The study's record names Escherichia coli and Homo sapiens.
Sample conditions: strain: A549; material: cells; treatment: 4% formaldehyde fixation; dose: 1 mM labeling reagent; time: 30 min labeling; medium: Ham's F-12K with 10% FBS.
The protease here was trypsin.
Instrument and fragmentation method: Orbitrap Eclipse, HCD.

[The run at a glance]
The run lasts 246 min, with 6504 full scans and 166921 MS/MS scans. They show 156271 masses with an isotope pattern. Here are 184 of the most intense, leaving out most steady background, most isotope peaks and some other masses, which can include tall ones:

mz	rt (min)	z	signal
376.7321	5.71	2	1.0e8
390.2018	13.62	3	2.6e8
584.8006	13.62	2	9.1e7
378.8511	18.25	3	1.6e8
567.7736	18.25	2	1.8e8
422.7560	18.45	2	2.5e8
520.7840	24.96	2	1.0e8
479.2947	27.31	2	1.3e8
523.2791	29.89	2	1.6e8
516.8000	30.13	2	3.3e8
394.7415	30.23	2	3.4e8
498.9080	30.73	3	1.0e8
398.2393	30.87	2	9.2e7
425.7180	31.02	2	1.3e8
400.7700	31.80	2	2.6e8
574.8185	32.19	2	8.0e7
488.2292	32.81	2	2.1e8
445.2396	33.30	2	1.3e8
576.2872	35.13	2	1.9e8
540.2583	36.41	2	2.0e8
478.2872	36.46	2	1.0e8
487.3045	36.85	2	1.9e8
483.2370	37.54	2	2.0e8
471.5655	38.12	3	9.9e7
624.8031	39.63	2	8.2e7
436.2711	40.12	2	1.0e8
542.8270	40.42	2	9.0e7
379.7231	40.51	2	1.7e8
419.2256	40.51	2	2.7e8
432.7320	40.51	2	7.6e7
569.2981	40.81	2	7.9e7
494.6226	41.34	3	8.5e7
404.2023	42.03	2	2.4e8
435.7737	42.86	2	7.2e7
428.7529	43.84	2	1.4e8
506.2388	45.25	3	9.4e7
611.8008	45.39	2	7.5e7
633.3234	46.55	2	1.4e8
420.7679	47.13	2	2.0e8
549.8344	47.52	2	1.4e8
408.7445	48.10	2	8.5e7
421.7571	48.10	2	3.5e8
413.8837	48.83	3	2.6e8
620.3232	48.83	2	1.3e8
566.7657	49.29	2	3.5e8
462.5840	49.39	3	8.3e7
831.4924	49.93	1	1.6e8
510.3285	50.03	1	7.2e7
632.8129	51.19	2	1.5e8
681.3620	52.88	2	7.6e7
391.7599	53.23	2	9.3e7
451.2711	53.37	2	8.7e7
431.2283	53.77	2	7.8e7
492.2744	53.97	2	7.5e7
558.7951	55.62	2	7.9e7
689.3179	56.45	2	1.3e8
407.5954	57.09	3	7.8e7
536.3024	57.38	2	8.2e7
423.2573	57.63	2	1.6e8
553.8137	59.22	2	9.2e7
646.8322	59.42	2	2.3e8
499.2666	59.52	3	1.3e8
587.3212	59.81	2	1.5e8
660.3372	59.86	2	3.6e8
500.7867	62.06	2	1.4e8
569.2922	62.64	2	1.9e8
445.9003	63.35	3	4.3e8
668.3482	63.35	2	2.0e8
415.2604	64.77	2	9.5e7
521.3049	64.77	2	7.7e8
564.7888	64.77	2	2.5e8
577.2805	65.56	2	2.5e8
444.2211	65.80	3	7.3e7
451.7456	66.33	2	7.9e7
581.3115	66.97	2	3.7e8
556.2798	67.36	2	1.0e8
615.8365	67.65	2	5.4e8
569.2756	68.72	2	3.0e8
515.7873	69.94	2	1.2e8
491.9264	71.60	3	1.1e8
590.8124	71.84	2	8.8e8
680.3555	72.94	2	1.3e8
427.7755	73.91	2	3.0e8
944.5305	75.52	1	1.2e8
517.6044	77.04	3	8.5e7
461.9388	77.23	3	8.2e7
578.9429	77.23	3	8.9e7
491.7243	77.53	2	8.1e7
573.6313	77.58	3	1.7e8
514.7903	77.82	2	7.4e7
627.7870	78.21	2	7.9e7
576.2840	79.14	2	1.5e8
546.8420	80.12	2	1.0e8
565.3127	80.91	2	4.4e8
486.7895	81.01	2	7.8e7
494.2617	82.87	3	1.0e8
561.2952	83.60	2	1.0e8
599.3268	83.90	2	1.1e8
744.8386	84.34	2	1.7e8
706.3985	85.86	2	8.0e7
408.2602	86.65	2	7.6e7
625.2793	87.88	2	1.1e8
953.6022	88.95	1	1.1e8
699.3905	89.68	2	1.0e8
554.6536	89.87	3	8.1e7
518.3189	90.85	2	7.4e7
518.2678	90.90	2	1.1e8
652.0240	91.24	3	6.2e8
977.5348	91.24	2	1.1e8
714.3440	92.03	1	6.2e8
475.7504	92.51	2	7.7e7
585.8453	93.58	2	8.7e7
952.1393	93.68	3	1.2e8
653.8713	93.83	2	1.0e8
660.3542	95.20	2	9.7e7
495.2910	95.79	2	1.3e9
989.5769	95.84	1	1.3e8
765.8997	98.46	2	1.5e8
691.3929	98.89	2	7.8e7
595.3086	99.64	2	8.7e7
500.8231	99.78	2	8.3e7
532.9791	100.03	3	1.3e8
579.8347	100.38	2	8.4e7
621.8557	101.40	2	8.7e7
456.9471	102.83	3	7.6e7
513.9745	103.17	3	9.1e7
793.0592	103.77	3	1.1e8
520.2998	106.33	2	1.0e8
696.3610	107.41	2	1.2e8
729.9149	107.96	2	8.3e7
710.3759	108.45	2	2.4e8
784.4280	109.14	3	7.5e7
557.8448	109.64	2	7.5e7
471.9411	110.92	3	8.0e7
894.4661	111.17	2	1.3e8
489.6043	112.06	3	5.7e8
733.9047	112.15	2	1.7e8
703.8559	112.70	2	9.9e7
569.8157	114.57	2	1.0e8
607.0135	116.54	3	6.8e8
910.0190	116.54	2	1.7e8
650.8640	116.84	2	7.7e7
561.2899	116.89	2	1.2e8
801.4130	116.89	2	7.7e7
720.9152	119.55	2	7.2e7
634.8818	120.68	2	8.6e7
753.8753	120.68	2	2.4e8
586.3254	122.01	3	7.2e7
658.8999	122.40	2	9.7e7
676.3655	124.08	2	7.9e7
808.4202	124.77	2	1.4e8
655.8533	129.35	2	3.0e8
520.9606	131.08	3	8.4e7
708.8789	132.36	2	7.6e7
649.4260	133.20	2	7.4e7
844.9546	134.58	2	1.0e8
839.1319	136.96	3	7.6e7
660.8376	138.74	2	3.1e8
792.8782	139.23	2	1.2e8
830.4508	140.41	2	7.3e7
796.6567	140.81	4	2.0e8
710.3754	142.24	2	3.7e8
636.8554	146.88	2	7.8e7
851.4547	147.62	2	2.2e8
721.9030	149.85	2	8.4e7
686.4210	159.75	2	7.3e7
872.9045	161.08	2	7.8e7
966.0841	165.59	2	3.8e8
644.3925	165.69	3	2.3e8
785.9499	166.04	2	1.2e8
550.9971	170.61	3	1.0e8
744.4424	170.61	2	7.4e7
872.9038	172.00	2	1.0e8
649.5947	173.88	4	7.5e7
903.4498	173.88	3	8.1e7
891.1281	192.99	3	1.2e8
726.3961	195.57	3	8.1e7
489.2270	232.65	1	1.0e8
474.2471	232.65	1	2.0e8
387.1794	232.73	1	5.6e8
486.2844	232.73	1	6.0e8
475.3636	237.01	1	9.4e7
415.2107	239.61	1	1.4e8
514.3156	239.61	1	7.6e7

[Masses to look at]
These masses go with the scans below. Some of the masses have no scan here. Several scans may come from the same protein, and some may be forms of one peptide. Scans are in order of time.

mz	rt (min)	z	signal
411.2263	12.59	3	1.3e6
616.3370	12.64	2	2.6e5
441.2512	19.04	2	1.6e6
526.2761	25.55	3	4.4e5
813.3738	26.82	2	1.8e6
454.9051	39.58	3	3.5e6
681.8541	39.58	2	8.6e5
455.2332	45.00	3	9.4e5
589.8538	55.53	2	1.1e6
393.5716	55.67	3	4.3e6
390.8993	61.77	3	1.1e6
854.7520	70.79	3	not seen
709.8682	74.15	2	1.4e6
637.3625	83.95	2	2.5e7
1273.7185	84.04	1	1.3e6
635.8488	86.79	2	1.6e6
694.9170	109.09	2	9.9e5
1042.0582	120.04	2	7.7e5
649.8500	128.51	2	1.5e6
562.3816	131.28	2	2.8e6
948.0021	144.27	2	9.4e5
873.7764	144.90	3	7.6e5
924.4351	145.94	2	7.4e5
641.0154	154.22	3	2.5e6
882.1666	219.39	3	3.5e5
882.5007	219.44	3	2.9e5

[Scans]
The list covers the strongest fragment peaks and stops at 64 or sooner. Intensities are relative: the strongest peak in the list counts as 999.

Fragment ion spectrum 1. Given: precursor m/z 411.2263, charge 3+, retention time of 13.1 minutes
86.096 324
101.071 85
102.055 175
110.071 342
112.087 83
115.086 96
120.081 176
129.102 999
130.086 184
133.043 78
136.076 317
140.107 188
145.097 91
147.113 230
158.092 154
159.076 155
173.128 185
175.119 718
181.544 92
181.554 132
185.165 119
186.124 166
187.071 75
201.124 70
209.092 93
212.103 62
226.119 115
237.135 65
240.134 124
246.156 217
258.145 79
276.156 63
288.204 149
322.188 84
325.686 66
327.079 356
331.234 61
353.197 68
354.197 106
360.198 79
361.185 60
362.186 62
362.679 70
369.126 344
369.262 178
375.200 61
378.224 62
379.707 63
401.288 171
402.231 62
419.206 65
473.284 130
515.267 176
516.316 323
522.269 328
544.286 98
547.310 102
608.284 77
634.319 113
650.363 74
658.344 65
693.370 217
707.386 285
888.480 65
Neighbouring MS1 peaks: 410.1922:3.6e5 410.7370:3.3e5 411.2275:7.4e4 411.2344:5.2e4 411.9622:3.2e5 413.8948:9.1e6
Candidate: TNKDEKDILR - near certain
Protein: 28S rRNA (cytosine(4447)-C(5))-methyltransferase (NOP2, P46087)
What each peak is: y1 at 175.119; imm. L/I at 86.096; y4 at 516.316; imm. E at 102.055; y3 at 401.288; y1-NH3 at 158.092; y2 at 288.204; imm. R-NH3 at 112.087; y7 at 888.480; y6-H2O^2 at 378.224

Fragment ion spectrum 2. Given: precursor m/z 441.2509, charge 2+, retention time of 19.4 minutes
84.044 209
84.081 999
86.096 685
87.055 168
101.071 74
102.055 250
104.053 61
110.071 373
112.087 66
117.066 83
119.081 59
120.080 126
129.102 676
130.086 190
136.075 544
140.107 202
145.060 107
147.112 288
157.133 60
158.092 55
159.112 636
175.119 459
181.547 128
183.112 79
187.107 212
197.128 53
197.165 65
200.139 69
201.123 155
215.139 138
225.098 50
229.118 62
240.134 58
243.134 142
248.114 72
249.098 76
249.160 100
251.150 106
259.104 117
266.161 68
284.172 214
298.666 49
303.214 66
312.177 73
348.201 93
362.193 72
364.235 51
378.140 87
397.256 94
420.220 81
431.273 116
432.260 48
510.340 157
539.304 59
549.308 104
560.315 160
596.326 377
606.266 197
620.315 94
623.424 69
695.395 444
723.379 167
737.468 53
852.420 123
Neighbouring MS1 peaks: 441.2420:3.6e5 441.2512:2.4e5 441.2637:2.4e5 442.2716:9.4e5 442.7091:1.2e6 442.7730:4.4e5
Candidate: SVVGNLHR - near certain
Protein: 28S rRNA (cytosine(4447)-C(5))-methyltransferase (NOP2, P46087)
What each peak is: imm. L/I at 86.096; a2 at 159.112; y1 at 175.119; y6 at 695.395; y5 at 596.326; imm. H at 110.071; b2 at 187.107; imm. N at 87.055; y6^2 at 348.201; y2 at 312.177; imm. R-NH3 at 112.087; y4 at 539.304; y1-NH3 at 158.092; y5^2 at 298.666
Apparently also in the isolation window: KLEVEYEQKR (3+), giving y2 at 303.214; y3 at 431.273; y4 at 560.315; y5 at 723.379; y6 at 852.420

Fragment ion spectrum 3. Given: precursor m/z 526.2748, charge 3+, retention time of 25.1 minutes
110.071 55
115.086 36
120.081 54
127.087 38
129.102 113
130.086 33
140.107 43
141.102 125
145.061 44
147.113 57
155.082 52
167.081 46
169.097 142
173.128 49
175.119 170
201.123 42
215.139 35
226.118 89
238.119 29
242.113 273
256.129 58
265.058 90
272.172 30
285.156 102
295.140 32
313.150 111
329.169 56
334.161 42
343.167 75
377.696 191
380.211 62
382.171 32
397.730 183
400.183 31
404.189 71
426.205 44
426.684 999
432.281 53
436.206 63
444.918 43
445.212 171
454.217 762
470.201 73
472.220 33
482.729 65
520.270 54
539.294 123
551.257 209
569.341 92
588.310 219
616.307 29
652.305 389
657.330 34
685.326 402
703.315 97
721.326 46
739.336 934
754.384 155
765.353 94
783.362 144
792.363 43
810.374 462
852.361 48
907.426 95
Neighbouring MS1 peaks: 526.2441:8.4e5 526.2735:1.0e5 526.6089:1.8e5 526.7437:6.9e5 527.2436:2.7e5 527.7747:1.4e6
Candidate: EDIRPGDPQHTK[Propionyl]K - toss-up
Protein: Polypeptide N-acetylgalactosaminyltransferase 10 (GALNT10, Q86SR1), if the peptide is right
What each peak is: y6^2 at 397.730; b7 at 783.362; y1-H2O at 129.102; b7-H2O at 765.353; y4 at 569.341; y1 at 147.113; imm. H at 110.071; precursor-H2O^3 at 520.270; y3 at 432.281; y11^3 at 444.918; y1-NH3 at 130.086

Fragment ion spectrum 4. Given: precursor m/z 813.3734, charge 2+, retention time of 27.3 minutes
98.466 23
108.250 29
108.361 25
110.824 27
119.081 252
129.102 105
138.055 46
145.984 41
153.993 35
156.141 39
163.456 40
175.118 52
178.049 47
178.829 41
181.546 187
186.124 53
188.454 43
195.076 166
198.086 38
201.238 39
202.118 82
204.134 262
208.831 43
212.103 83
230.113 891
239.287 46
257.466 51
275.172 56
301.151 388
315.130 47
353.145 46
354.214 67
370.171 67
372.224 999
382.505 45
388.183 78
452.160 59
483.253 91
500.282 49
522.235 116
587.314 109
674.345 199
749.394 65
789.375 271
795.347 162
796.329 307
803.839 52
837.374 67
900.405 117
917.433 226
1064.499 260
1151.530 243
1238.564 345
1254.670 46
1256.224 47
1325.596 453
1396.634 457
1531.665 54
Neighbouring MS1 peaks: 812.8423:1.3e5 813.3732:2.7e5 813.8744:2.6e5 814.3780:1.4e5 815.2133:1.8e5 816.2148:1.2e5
Candidate: TQASSSFQDSSQPAGK - near certain
Protein: 28S rRNA (cytosine(4447)-C(5))-methyltransferase (NOP2, P46087)
What each peak is: y4 at 372.224; b2 at 230.113; y14 at 1396.634; y13 at 1325.596; b3 at 301.151; y12 at 1238.564; y8 at 789.375; y2 at 204.134; y10 at 1064.499; y11 at 1151.530; y9 at 917.433; y7 at 674.345; y9-NH3 at 900.405; y6 at 587.314; y1-H2O at 129.102; y5-NH3 at 483.253; b2-H2O at 212.103; a2 at 202.118; b4 at 388.183; y4-H2O at 354.214; b8 at 837.374; b4-H2O at 370.171; y3 at 275.172; y2-H2O at 186.124; y5 at 500.282

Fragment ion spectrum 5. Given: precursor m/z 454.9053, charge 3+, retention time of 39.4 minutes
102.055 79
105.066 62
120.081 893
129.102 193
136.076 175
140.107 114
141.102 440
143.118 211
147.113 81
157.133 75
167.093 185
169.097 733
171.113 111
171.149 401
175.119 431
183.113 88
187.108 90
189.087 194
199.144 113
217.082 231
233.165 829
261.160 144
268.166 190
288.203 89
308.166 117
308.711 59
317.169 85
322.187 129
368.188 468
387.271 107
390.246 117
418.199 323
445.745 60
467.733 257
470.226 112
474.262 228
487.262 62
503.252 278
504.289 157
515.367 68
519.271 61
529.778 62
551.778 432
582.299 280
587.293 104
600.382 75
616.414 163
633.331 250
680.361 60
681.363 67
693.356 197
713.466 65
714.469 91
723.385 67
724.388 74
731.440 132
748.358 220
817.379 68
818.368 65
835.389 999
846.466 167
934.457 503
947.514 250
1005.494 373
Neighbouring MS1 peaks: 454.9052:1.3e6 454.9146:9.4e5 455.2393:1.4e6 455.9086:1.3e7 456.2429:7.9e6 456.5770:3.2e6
Candidate: FLPAVSDENSKR - near certain
Protein: 28S rRNA (cytosine(4447)-C(5))-methyltransferase (NOP2, P46087)
What each peak is: y7 at 835.389; imm. F at 120.081; a2 at 233.165; PA internal at 169.097; y8 at 934.457; y10^3 at 368.188; PA-CO internal at 141.102; y10^2 at 551.778; y1 at 175.119; y9 at 1005.494; y7^2 at 418.199; y9^2 at 503.252; y8^2 at 467.733; y5 at 633.331; y6 at 748.358; AV-CO internal at 143.118; PAV internal at 268.166; y4 at 504.289; b2 at 261.160; y3 at 390.246; y5-H2O^2 at 308.166; PAVSD internal at 470.226; AV internal at 171.113; VS internal at 187.108; y5^2 at 317.169; imm. E at 102.055; y7-H2O at 817.379; y7-NH3 at 818.368; y4-NH3 at 487.262

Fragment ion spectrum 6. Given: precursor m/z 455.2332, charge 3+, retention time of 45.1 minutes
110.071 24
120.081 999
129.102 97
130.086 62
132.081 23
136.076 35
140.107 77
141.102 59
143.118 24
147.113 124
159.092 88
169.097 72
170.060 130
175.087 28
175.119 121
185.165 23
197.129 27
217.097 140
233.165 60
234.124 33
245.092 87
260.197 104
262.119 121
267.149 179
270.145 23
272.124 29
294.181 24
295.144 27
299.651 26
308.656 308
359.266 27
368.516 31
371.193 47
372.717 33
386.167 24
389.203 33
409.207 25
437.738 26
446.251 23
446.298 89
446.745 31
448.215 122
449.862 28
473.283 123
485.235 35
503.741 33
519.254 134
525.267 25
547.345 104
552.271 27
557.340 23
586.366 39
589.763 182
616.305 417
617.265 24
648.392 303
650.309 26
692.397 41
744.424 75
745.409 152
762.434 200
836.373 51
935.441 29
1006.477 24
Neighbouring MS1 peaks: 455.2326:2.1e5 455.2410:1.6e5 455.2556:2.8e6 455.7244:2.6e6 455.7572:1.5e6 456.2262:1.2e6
Candidate: FLPAVSDEN[Deamidated]SKR - toss-up
Protein: 28S rRNA (cytosine(4447)-C(5))-methyltransferase (NOP2, P46087), if the peptide is right
What each peak is: imm. F at 120.081; y5-H2O at 616.305; y5-H2O^2 at 308.656; y1 at 175.119; a2 at 233.165; y7 at 836.373; y9^2 at 503.741; y10^3 at 368.516; y8 at 935.441; y10^2 at 552.271; y9 at 1006.477

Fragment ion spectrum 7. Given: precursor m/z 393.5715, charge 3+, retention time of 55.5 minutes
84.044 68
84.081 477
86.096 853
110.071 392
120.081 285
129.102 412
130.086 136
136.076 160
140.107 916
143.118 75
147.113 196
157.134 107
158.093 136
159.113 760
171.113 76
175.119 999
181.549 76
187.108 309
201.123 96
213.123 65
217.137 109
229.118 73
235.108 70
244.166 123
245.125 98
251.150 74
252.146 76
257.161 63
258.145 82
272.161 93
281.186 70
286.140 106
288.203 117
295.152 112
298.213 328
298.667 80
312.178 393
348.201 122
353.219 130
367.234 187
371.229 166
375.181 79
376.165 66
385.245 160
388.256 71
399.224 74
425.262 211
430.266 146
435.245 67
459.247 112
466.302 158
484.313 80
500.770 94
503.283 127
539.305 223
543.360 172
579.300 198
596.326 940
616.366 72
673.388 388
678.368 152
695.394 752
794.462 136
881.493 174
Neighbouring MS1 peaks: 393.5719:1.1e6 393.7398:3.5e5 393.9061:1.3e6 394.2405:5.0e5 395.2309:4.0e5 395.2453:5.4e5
Against scan 2, this peptide measures about 297.21 Da heavier. The peaks in common include that scan's y1, y2, y4, y5, y5^2, y6 and y6^2. Shifted by that mass: that scan's b2 to 484.313 (b4 here).
Candidate: LK[Propionyl]SVVGNLHR - very likely
Protein: 28S rRNA (cytosine(4447)-C(5))-methyltransferase (NOP2, P46087)
What each peak is: y1 at 175.119; y5 at 596.326; imm. L/I at 86.096; SV-CO internal at 159.113; y6 at 695.394; y2 at 312.178; imm. H at 110.071; b2 at 298.213; SV internal at 187.108; y4 at 539.305; y3 at 425.262; y5-NH3 at 579.300; b3-H2O at 367.234; y8 at 881.493; K[Propionyl]SV internal at 371.229; b3 at 385.245; b4-H2O at 466.302; y6-NH3 at 678.368; y7 at 794.462; y1-NH3 at 158.093; K[Propionyl]SV-H2O internal at 353.219; K[Propionyl]S-CO internal at 244.166; y6^2 at 348.201; y2-NH3 at 295.152; K[Propionyl]S internal at 272.161; b4 at 484.313; y5^2 at 298.667; LH internal at 251.150; b2-NH3 at 281.186

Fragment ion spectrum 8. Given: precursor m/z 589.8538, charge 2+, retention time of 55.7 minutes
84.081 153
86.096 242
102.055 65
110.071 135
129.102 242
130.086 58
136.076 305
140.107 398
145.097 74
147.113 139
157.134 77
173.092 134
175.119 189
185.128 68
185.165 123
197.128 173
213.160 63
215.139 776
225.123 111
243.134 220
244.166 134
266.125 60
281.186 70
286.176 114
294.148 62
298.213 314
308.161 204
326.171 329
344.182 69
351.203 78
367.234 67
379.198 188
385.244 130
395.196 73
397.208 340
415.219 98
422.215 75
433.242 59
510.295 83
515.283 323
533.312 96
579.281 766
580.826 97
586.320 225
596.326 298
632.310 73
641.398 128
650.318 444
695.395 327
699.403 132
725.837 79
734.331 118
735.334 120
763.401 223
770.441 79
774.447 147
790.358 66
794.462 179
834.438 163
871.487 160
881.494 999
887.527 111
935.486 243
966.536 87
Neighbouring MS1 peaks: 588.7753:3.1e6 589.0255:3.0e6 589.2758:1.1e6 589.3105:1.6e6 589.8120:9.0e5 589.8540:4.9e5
Same neutral mass as scan 7, in a different charge state and at about the same time. The peaks in common include that scan's b2, b3, y1, y5, y6, y7 and y8.
Candidate: LK[Propionyl]SVVGNLHR - very likely
Protein: 28S rRNA (cytosine(4447)-C(5))-methyltransferase (NOP2, P46087)
What each peak is: y8 at 881.494; y6 at 695.395; b2 at 298.213; y5 at 596.326; imm. L/I at 86.096; y1 at 175.119; y7 at 794.462; imm. H at 110.071; b3 at 385.244; SVV internal at 286.176; y9^2 at 533.312; GNLH internal at 422.215; b2-NH3 at 281.186; b3-H2O at 367.234

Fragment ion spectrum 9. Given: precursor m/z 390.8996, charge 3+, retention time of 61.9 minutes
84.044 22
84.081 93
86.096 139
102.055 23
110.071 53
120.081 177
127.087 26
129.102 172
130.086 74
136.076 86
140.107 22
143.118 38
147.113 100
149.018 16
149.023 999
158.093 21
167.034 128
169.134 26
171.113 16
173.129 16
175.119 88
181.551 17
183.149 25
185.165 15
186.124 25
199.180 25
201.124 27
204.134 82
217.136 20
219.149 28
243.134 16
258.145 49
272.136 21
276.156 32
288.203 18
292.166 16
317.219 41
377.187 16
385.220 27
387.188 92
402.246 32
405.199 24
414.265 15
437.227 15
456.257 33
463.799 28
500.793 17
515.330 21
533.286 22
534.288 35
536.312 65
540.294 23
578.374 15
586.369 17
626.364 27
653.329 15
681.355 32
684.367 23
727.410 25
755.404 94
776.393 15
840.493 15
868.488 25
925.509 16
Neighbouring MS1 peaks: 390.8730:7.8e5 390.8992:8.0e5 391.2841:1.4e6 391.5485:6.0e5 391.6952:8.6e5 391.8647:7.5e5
Candidate: RDLAQALINR as its M+1 isotope - likely
Protein: 28S rRNA (cytosine(4447)-C(5))-methyltransferase (NOP2, P46087), if the peptide is right
What each peak is: imm. L/I at 86.096; y1 at 175.119; b4 at 456.257; y3 at 402.246; b3 at 385.220; imm. Q-NH3 at 84.044; b2 at 272.136; y4 at 515.330; y1-NH3 at 158.093; y5 at 586.369

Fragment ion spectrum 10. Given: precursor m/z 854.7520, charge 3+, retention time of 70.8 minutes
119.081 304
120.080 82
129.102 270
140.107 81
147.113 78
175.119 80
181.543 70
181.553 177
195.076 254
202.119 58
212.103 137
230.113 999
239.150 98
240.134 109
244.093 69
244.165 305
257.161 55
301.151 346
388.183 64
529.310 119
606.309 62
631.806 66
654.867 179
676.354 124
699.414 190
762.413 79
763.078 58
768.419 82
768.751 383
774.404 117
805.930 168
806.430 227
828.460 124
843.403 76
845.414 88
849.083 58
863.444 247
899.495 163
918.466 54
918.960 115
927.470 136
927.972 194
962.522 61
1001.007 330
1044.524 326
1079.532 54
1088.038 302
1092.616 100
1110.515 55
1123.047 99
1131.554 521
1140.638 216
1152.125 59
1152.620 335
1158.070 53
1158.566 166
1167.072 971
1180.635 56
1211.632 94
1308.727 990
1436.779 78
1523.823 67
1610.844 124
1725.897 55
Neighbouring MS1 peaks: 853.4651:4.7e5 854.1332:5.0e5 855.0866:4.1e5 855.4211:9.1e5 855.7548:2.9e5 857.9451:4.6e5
Compared with scan 4, the neutral mass is about 936.50 Da heavier. The peaks in common include scan 4's b2, b3 and b4. Shifted by that mass: scan 4's y2 to 1140.638 (y10 here), y4 to 1308.727 (y12 here), y5 to 1436.779 (y13 here), y6 to 1523.823 (y14 here), y7 to 1610.844 (y15 here).
Candidate: TQASSSFQDSSQPAGK[Propionyl]AEGIREPK - very likely
Protein: 28S rRNA (cytosine(4447)-C(5))-methyltransferase (NOP2, P46087)
What each peak is: b2 at 230.113; y12 at 1308.727; y22^2 at 1167.072; y21^2 at 1131.554; b3 at 301.151; y18^2 at 1001.007; y19^2 at 1044.524; y2 at 244.165; y20^2 at 1088.038; y1-H2O at 129.102; y16^2 at 863.444; y15^2 isotope at 806.430; y10 at 1140.638; y17^2 isotope at 927.972; y6 at 699.414; y12^2 at 654.867; y15^2 at 805.930; y22-NH3^2 at 1158.566; y8 at 899.495; b2-H2O at 212.103; y17^2 at 927.470; y15 at 1610.844; y7 at 828.460; y4 at 529.310; y17-NH3^2 at 918.960; y21-NH3^2 at 1123.047; imm. F at 120.080; y14^2 at 762.413; y1 at 147.113; y13 at 1436.779; QD internal at 244.093; y14 at 1523.823; b4 at 388.183; a2 at 202.119; precursor-NH3^3 at 849.083; y17-H2O^2 at 918.466; y20-NH3^2 at 1079.532; y22-H2O^2 at 1158.070

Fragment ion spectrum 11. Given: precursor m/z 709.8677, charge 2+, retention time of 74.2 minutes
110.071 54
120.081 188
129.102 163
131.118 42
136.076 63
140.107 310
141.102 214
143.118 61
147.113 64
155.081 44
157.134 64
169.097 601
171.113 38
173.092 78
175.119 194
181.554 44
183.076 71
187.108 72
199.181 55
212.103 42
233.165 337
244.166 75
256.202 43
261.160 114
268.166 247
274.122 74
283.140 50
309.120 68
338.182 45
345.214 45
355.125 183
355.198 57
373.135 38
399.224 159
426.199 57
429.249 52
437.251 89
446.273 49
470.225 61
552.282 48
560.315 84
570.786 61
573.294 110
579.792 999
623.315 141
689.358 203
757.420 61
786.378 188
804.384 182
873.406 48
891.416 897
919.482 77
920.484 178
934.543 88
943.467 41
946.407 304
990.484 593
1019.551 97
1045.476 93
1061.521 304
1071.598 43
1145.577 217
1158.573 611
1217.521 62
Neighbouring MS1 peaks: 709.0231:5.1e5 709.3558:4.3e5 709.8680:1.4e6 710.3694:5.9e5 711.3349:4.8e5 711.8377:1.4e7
Against scan 5, this peptide measures about 56.03 Da heavier. Shared peaks include scan 5's b2 and y1. Moved by the same mass: scan 5's y3 to 446.273, y4 to 560.315, y5 to 689.358, y6 to 804.384, y7 to 891.416.
Candidate: FLPAVSDENSK[Propionyl]R - very likely
Protein: 28S rRNA (cytosine(4447)-C(5))-methyltransferase (NOP2, P46087)
What each peak is: y10^2 at 579.792; y7 at 891.416; y10 at 1158.573; PA internal at 169.097; y8 at 990.484; a2 at 233.165; y9 at 1061.521; PAV internal at 268.166; PA-CO internal at 141.102; y5 at 689.358; y1 at 175.119; y6-H2O at 786.378; imm. F at 120.081; y6 at 804.384; b2 at 261.160; y4 at 560.315; VS internal at 187.108; PAVSD internal at 470.225; AV-CO internal at 143.118; y10-H2O^2 at 570.786; PAVS internal at 355.198; b4 at 429.249; y3 at 446.273; y7-H2O at 873.406; AV internal at 171.113

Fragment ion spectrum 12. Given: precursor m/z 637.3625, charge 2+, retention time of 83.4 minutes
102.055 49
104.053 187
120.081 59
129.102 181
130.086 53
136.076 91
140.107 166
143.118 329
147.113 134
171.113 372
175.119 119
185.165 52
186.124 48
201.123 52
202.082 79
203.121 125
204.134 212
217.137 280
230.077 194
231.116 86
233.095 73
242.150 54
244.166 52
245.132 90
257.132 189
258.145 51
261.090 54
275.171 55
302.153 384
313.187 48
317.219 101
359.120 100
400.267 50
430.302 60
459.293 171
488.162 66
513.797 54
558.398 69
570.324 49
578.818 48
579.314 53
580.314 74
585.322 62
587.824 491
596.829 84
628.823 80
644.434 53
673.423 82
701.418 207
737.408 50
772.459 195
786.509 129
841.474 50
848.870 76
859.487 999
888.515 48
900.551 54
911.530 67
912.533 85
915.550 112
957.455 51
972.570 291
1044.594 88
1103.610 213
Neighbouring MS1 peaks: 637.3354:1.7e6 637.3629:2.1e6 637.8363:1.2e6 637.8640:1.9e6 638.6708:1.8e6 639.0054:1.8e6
Candidate: AVMISAIEK[Propionyl]QK - very likely
Protein: Splicing factor 3B subunit 3 (SF3B3, Q15393)
What each peak is: y7 at 859.487; b3 at 302.153; b2 at 171.113; a2 at 143.118; y8 at 972.570; MI-CO internal at 217.137; y9 at 1103.610; y5 at 701.418; y6 at 772.459; imm. M at 104.053; y1-H2O at 129.102; y3 at 459.293; y1 at 147.113; VM-CO internal at 203.121; MI internal at 245.132; VM internal at 231.116; y2 at 275.171; y1-NH3 at 130.086; IS internal at 201.123; y2-NH3 at 258.145; y7-H2O at 841.474; imm. E at 102.055; y4-H2O at 570.324; K[Propionyl]Q internal at 313.187

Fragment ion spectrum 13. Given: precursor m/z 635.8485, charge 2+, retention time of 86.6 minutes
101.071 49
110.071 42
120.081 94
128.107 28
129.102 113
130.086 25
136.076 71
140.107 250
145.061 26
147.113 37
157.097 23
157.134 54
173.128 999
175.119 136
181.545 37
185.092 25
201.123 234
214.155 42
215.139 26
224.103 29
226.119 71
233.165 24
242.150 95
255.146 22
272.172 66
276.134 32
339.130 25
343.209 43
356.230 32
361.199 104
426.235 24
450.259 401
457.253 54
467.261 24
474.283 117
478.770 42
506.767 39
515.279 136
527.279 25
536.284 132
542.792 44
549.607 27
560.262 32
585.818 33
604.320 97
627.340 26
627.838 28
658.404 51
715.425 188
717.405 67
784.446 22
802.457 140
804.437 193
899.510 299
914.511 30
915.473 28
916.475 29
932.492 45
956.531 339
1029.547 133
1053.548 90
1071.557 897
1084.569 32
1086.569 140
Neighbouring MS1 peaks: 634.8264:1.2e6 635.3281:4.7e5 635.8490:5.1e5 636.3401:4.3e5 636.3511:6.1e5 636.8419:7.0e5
Candidate: K[Propionyl]GPQSLFNAPR - very likely
Protein: 28S rRNA (cytosine(4447)-C(5))-methyltransferase (NOP2, P46087)
What each peak is: y7 at 804.437; y10 at 1086.569; y9^2 at 515.279; y1 at 175.119; y9 at 1029.547; b5-H2O at 536.284; y5 at 604.320; b2 at 242.150; imm. F at 120.081; y6 at 717.405; y2 at 272.172; a1 at 157.134; y4 at 457.253; imm. Q at 101.071; y8 at 932.492; y3 at 343.209; a2 at 214.155; y9-NH3^2 at 506.767; y8-NH3 isotope at 916.475; y8-NH3 at 915.473; precursor-NH3^2 isotope at 627.838; precursor-NH3^2 at 627.340; PQSL internal at 426.235; b4 at 467.261; y2-NH3 at 255.146

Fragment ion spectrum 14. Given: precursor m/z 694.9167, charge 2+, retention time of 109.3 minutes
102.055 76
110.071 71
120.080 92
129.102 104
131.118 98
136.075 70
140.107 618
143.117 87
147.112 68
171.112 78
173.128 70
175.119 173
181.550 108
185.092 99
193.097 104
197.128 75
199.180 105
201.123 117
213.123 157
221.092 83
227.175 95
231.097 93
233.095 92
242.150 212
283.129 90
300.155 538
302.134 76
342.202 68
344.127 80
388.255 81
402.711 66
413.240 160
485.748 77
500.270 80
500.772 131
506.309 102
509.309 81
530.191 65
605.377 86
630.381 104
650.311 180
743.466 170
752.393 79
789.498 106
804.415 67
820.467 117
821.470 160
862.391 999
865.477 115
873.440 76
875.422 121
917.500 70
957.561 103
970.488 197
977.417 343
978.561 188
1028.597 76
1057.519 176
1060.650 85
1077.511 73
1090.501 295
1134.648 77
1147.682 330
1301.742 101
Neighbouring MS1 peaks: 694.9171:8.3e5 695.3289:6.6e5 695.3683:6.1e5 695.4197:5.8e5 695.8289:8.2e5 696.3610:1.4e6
Candidate: LQSSK[Propionyl]K[Propionyl]VAFLR - toss-up
Protein: 28S rRNA (cytosine(4447)-C(5))-methyltransferase (NOP2, P46087), if the peptide is right
What each peak is: y9 at 1147.682; b2 at 242.150; y1 at 175.119; y6 at 789.498; y4 at 506.309; imm. F at 120.080; y5 at 605.377; y8 at 1060.650

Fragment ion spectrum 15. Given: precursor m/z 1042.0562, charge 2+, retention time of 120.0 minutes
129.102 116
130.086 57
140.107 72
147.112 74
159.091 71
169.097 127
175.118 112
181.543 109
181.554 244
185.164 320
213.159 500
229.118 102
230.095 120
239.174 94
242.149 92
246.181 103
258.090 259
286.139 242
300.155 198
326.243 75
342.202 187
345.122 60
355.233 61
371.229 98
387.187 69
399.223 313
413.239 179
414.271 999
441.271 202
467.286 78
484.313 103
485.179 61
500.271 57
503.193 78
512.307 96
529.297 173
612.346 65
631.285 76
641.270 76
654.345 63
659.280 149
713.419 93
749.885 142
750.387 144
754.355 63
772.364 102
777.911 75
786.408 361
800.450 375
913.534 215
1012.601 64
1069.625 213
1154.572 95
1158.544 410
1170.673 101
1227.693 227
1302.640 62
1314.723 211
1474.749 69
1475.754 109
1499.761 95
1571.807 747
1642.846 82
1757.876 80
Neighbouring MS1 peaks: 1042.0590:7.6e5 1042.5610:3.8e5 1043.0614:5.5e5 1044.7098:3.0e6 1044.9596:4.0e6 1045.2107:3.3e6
Candidate: VLLDAPC[Carbamidomethyl]SGTGVISK[Propionyl]DPAVK - very likely
Protein: 28S rRNA (cytosine(4447)-C(5))-methyltransferase (NOP2, P46087)
What each peak is: y4 at 414.271; y15 at 1571.807; b2 at 213.159; y7 at 800.450; y15^2 at 786.408; a2 at 185.164; PC[Carbamidomethyl] internal at 258.090; y12 at 1227.693; y8 at 913.534; y10 at 1069.625; y13 at 1314.723; b4 at 441.271; K[Propionyl]D internal at 300.155; LLD internal at 342.202; LLDA internal at 413.239; y5 at 529.297; AP internal at 169.097; PC[Carbamidomethyl]-CO internal at 230.095; y1-H2O at 129.102; y14 isotope at 1475.754; a5 at 484.313; y2 at 246.181; LD internal at 229.118; y11 at 1170.673; TGVI internal at 371.229; b5 at 512.307; y6 at 713.419; y16 at 1642.846; y17 at 1757.876; PC[Carbamidomethyl]SGT internal at 503.193; b3 at 326.243; b15^2 at 777.911; y1 at 147.112; SK[Propionyl]D internal at 387.187; y14 at 1474.749; y9 at 1012.601; PC[Carbamidomethyl]S internal at 345.122; y1-NH3 at 130.086; ISK[Propionyl]D internal at 500.271

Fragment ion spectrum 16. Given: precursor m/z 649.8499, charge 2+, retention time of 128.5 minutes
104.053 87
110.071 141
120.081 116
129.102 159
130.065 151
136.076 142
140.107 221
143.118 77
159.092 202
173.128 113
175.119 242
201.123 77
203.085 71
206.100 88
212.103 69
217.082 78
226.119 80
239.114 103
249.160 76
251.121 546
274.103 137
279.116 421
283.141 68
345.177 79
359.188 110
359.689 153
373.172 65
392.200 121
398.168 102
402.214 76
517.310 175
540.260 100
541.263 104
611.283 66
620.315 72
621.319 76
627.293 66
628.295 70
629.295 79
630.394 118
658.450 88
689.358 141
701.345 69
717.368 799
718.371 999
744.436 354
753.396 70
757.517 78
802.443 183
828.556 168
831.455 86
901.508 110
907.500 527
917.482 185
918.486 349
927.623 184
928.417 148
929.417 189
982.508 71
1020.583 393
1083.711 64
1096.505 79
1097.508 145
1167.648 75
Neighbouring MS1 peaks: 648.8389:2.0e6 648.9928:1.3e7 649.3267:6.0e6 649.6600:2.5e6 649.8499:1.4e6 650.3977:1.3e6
Candidate: MFLYNLTLQR - near certain
Protein: Splicing factor 3B subunit 3 (SF3B3, Q15393)
What each peak is: a2 at 251.121; y7 at 907.500; b2 at 279.116; y8 at 1020.583; y6 at 744.436; y1 at 175.119; y4 at 517.310; imm. Y at 136.076; b3 at 392.200; y5 at 630.394; imm. F at 120.081; imm. M at 104.053; y9 at 1167.648
Apparently also in the isolation window: HTAMVSWGGVSIPNSPFR (3+), giving b2 at 239.114; b5 at 540.260; y5 at 620.315; b6 at 627.293; y6 at 717.368; y8 at 917.482

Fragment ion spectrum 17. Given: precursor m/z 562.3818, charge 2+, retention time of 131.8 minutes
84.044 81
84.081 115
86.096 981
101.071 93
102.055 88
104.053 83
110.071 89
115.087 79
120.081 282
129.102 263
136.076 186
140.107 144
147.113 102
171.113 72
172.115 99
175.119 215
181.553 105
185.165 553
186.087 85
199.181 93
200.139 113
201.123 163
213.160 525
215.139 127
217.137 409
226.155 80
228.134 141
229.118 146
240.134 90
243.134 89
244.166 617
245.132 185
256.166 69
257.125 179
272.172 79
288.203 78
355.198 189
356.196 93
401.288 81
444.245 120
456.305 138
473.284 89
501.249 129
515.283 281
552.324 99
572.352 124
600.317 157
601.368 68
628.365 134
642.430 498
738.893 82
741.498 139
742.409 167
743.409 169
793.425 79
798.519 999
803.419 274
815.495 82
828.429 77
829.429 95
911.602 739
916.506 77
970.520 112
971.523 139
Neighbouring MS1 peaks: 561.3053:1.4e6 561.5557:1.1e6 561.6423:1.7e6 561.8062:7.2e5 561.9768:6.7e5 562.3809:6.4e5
Candidate: VLIGVGK[Propionyl]LLR - very likely
Protein: Splicing factor 3B subunit 3 (SF3B3, Q15393)
What each peak is: y7 at 798.519; imm. L/I at 86.096; y8 at 911.602; a2 at 185.165; b2 at 213.160; y5 at 642.430; y1 at 175.119; y6 at 741.498; y8^2 at 456.305; y3 at 401.288; y2 at 288.203; IG internal at 171.113

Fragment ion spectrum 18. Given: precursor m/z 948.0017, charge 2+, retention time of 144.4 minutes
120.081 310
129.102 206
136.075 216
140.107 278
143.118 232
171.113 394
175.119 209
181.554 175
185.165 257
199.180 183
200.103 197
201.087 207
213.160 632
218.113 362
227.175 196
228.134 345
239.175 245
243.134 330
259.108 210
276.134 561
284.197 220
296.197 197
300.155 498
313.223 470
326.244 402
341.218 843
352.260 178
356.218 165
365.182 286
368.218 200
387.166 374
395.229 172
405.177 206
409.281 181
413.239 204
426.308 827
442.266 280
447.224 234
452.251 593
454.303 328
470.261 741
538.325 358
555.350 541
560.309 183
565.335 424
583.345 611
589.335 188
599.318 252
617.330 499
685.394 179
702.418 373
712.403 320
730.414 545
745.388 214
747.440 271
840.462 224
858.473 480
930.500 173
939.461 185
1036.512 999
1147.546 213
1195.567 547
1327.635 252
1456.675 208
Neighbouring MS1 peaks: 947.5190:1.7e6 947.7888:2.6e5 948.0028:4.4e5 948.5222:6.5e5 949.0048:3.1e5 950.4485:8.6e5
Candidate: IVILEYQPSK[Propionyl]NMFEK - long shot; alternatively IVILEYQPSKNMFEK[Propionyl] - long shot
The peaks do not settle the modification site.
Protein: Splicing factor 3B subunit 3 (SF3B3, Q15393), if the peptide is right
What each peak is, assuming the first: y8 at 1036.512; b2 at 213.160; b3 at 326.244; imm. F at 120.081; a2 at 185.165; y10 at 1327.635; imm. Y at 136.075; y9-NH3 at 1147.546; y11 at 1456.675; y1-H2O at 129.102; y7 at 939.461

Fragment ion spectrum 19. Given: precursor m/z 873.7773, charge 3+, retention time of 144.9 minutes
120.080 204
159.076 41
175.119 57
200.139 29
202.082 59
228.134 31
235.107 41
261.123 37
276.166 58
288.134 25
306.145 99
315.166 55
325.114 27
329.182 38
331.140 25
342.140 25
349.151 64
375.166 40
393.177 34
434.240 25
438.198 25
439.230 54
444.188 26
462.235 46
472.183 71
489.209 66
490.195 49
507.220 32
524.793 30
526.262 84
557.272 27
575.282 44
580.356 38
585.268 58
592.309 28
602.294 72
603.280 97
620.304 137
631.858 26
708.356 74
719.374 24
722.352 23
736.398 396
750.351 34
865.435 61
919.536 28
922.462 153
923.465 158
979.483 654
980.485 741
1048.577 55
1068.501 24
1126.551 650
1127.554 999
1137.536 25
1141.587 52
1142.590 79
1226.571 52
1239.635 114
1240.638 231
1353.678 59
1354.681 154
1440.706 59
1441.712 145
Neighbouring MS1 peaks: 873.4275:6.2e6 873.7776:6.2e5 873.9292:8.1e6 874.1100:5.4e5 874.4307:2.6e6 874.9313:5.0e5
Candidate: LRPAAAPLEELTMGTSC[Carbamidomethyl]LPDTFTK - very likely
Protein: General transcription factor 3C polypeptide 1 (GTF3C1, Q12789)
What each peak is: imm. F at 120.080; y6 at 708.356; b3-H2O^2 at 175.119; b10 at 1048.577; y11 at 1226.571; b6 at 580.356; b10^2 at 524.793; b9 at 919.536; b12^2 at 631.858; y9 at 1068.501
Apparently also in the isolation window: SAFSNLFGGEPLSYTR (2+), giving b2 at 159.076; y2 at 276.166; b3 at 306.145; b4 at 393.177; y3 at 439.230; b5 at 507.220; y4 at 526.262; b6 at 620.304; y6 at 736.398; y7 at 865.435; y8 at 922.462; y9 at 979.483; y10 at 1126.551; y11 at 1239.635; y12 at 1353.678; y13 at 1440.706

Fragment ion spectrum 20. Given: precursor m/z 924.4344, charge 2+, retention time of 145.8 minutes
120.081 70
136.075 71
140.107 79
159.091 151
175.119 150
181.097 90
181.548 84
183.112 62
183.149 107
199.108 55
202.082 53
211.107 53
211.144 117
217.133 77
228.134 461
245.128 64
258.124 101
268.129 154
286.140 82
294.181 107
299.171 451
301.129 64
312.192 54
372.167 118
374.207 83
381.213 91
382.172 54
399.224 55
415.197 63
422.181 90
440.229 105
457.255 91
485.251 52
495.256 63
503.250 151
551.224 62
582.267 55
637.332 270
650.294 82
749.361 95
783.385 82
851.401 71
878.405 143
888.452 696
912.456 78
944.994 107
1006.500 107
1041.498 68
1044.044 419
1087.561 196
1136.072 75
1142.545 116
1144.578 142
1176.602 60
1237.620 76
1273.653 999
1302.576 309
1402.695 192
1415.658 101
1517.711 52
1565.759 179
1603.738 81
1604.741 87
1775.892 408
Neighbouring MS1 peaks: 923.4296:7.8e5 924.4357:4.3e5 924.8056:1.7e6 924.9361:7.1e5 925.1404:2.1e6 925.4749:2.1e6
Candidate: FPSTIC[Carbamidomethyl]TESFQFLDR - very likely
Protein: General transcription factor 3C polypeptide 1 (GTF3C1, Q12789)
What each peak is: y10 at 1302.576; y1 at 175.119; y9 at 1142.545; y11 at 1415.658; y13 isotope at 1604.741; y13 at 1603.738; y7 at 912.456; a2 at 217.133; imm. F at 120.081; y8 at 1041.498; b2 at 245.128; b4-H2O at 415.197
Apparently also in the isolation window: INAWNSPTLPIYEPGLKEVVESC[Carbamidomethyl]R (3+), giving b2 at 228.134; b3 at 299.171; y3 at 422.181; b4 at 485.251; y4 at 551.224; y5 at 650.294; y6 at 749.361; y7 at 878.405; y8 at 1006.500; y10 at 1176.602; y11 at 1273.653; y12 at 1402.695; y13 at 1565.759; y15 at 1775.892

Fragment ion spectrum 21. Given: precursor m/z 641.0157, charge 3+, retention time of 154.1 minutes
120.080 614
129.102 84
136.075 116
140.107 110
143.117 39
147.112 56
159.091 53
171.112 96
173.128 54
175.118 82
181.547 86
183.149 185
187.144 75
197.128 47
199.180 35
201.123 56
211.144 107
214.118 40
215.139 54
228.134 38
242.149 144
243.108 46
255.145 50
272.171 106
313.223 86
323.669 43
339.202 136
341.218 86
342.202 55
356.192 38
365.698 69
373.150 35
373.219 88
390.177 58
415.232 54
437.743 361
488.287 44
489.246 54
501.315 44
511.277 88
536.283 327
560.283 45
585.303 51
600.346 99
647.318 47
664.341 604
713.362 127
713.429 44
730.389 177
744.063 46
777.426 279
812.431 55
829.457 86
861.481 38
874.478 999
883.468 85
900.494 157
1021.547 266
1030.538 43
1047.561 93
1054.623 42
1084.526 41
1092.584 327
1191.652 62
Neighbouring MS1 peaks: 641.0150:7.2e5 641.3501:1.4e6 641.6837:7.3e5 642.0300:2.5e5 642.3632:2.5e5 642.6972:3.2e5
Candidate: LGAVFNQVAFPLQYTPR - near certain
Protein: Splicing factor 3B subunit 3 (SF3B3, Q15393)
What each peak is: y7 at 874.478; imm. F at 120.080; y5 at 664.341; y7^2 at 437.743; y4 at 536.283; y9 at 1092.584; y6 at 777.426; y8 at 1021.547; PL-CO internal at 183.149; b7 at 730.389; b9 at 900.494; b3 at 242.149; PLQ internal at 339.202; b7-NH3 at 713.362; imm. Y at 136.075; PL internal at 211.144; y2 at 272.171; b2 at 171.112; b10 at 1047.561; y8^2 at 511.277; y3 at 373.219; b4 at 341.218; a4 at 313.223; b8 at 829.457; b9-NH3 at 883.468; y1 at 175.118; y10 at 1191.652; FNQ internal at 390.177; b8-NH3 at 812.431; VFNQ internal at 489.246; VAFP internal at 415.232; b6-NH3 at 585.303; y2-NH3 at 255.145; y5-NH3 at 647.318; NQ internal at 243.108; b5 at 488.287; y5-H2O^2 at 323.669; b10-NH3 at 1030.538; a2 at 143.117; y3-NH3 at 356.192; QV internal at 228.134

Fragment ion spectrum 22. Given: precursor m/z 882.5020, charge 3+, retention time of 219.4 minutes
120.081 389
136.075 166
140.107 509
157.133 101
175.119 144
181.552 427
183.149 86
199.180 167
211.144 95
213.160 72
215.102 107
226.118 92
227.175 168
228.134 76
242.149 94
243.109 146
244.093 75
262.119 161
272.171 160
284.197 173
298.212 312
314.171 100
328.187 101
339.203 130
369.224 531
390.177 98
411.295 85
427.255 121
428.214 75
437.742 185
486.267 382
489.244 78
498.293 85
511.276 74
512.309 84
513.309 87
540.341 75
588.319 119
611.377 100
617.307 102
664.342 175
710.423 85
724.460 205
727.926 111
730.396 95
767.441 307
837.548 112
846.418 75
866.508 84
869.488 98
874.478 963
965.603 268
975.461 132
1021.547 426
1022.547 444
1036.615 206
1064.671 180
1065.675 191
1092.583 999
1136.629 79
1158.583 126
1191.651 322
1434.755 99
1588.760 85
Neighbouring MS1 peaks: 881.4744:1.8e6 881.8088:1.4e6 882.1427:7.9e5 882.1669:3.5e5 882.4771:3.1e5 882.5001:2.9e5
Candidate: ILALEK[Propionyl]LGAVFNQVAFPLQYTPR as its M+1 isotope - very likely
Protein: Splicing factor 3B subunit 3 (SF3B3, Q15393)
What each peak is: y9 at 1092.583; y7 at 874.478; y8 isotope at 1022.547; y8 at 1021.547; imm. F at 120.081; FPLQ internal at 486.267; y10 at 1191.651; b3 at 298.212; b9 at 965.603; b6 at 724.460; b10 isotope at 1065.675; y7^2 at 437.742; b10 at 1064.671; y5 at 664.342; b2 at 227.175; a2 at 199.180; imm. Y at 136.075; FN internal at 262.119; y2 at 272.171; NQ internal at 243.109; y1 at 175.119; PLQ internal at 339.203; LEK[Propionyl] internal at 427.255; b7 at 837.548; EK[Propionyl] internal at 314.171; FNQ internal at 390.177; PL internal at 211.144; LQ internal at 242.149; PL-CO internal at 183.149; b4 at 411.295; ALEK[Propionyl] internal at 498.293; VFNQ internal at 489.244; QV internal at 228.134; b5 at 540.341; y8^2 at 511.276

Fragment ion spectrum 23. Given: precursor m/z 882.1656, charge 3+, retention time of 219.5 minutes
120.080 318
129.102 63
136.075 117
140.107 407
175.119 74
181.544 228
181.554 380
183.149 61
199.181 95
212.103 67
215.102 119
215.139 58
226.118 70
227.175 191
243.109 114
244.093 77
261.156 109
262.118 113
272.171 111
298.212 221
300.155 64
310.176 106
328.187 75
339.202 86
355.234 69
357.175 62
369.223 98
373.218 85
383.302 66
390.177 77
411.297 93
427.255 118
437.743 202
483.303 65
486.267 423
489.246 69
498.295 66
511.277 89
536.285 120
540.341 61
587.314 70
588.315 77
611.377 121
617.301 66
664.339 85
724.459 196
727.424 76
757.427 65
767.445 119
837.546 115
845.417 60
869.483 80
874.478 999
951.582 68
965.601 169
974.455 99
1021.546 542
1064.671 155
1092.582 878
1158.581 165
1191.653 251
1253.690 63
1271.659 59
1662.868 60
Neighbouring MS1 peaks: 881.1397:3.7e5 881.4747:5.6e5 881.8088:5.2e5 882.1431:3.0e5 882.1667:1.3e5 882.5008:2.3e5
Compared with scan 21, this peptide measures about 723.45 Da heavier. The peaks in common include scan 21's y4, y5, y7, y7^2, y8, y8^2, y9 and y10. Moved by the same mass: that scan's b3 to 965.601 (b9 here), b4 to 1064.671 (b10 here).
Candidate: ILALEK[Propionyl]LGAVFNQVAFPLQYTPR - very likely
Protein: Splicing factor 3B subunit 3 (SF3B3, Q15393)
What each peak is: y7 at 874.478; y9 at 1092.582; y8 at 1021.546; FPLQ internal at 486.267; imm. F at 120.080; y10 at 1191.653; b3 at 298.212; y7^2 at 437.743; b6 at 724.459; b2 at 227.175; b9 at 965.601; b10 at 1064.671; y4 at 536.285; LEK[Propionyl] internal at 427.255; imm. Y at 136.075; b7 at 837.546; NQ internal at 243.109; FN internal at 262.118; y2 at 272.171; a2 at 199.181; b4 at 411.297; y8^2 at 511.277; PLQ internal at 339.202; y3 at 373.218; y5 at 664.339; FNQ internal at 390.177; b13^2 at 727.424; y1 at 175.119; K[Propionyl]LG internal at 355.234; VFNQ internal at 489.246; ALEK[Propionyl] internal at 498.295; a4 at 383.302; b9^2 at 483.303; b5 at 540.341; y14-NH3 at 1662.868

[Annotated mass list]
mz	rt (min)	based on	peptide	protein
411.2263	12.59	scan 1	TNKDEKDILR	NOP2
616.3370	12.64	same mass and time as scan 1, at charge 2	TNKDEKDILR	NOP2
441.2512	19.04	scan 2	SVVGNLHR	NOP2
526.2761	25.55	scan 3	EDIRPGDPQHTK[Propionyl]K (only a guess)	GALNT10, if the peptide is right
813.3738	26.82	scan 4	TQASSSFQDSSQPAGK	NOP2
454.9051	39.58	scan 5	FLPAVSDENSKR	NOP2
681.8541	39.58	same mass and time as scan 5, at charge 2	FLPAVSDENSKR	NOP2
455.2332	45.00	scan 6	FLPAVSDEN[Deamidated]SKR (only a guess)	NOP2, if the peptide is right
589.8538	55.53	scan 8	LK[Propionyl]SVVGNLHR	NOP2
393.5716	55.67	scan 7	LK[Propionyl]SVVGNLHR	NOP2
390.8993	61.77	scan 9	RDLAQALINR as its M+1 isotope (uncertain)	NOP2, if the peptide is right
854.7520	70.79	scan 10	TQASSSFQDSSQPAGK[Propionyl]AEGIREPK	NOP2
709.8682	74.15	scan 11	FLPAVSDENSK[Propionyl]R	NOP2
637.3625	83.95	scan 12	AVMISAIEK[Propionyl]QK	SF3B3
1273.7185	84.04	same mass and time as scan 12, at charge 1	AVMISAIEK[Propionyl]QK	SF3B3
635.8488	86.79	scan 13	K[Propionyl]GPQSLFNAPR	NOP2
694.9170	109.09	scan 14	LQSSK[Propionyl]K[Propionyl]VAFLR (only a guess)	NOP2, if the peptide is right
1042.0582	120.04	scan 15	VLLDAPC[Carbamidomethyl]SGTGVISK[Propionyl]DPAVK	NOP2
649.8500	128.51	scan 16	MFLYNLTLQR	SF3B3
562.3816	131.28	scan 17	VLIGVGK[Propionyl]LLR	SF3B3
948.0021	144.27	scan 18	IVILEYQPSK[Propionyl]NMFEK (only a guess)	SF3B3, if the peptide is right
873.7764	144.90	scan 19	LRPAAAPLEELTMGTSC[Carbamidomethyl]LPDTFTK	GTF3C1
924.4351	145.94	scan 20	FPSTIC[Carbamidomethyl]TESFQFLDR	GTF3C1
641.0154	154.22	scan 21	LGAVFNQVAFPLQYTPR	SF3B3
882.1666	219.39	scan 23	ILALEK[Propionyl]LGAVFNQVAFPLQYTPR	SF3B3
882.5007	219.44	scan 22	ILALEK[Propionyl]LGAVFNQVAFPLQYTPR as its M+1 isotope	SF3B3

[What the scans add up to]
- Scans 1, 2, 4, 5, 7, 8, 10, 11, 13 and 15: 8 peptides of 28S rRNA (cytosine(4447)-C(5))-methyltransferase (NOP2, P46087). These scans cover residues 31-42, 92-102, 422-431, 457-486 and 670-693 of its 812 residues. Scans 6, 9 and 14 may belong here too.
- Scans 12, 16, 17, 21, 22 and 23: 5 peptides of Splicing factor 3B subunit 3 (SF3B3, Q15393). These scans cover residues 1-10, 129-139, 764-786 and 959-968 of its 1217 residues. Scan 18 may belong here too.
- Scans 19 and 20: 2 peptides of General transcription factor 3C polypeptide 1 (GTF3C1, Q12789). These scans cover residues 1515-1529 and 1688-1711 of its 2109 residues.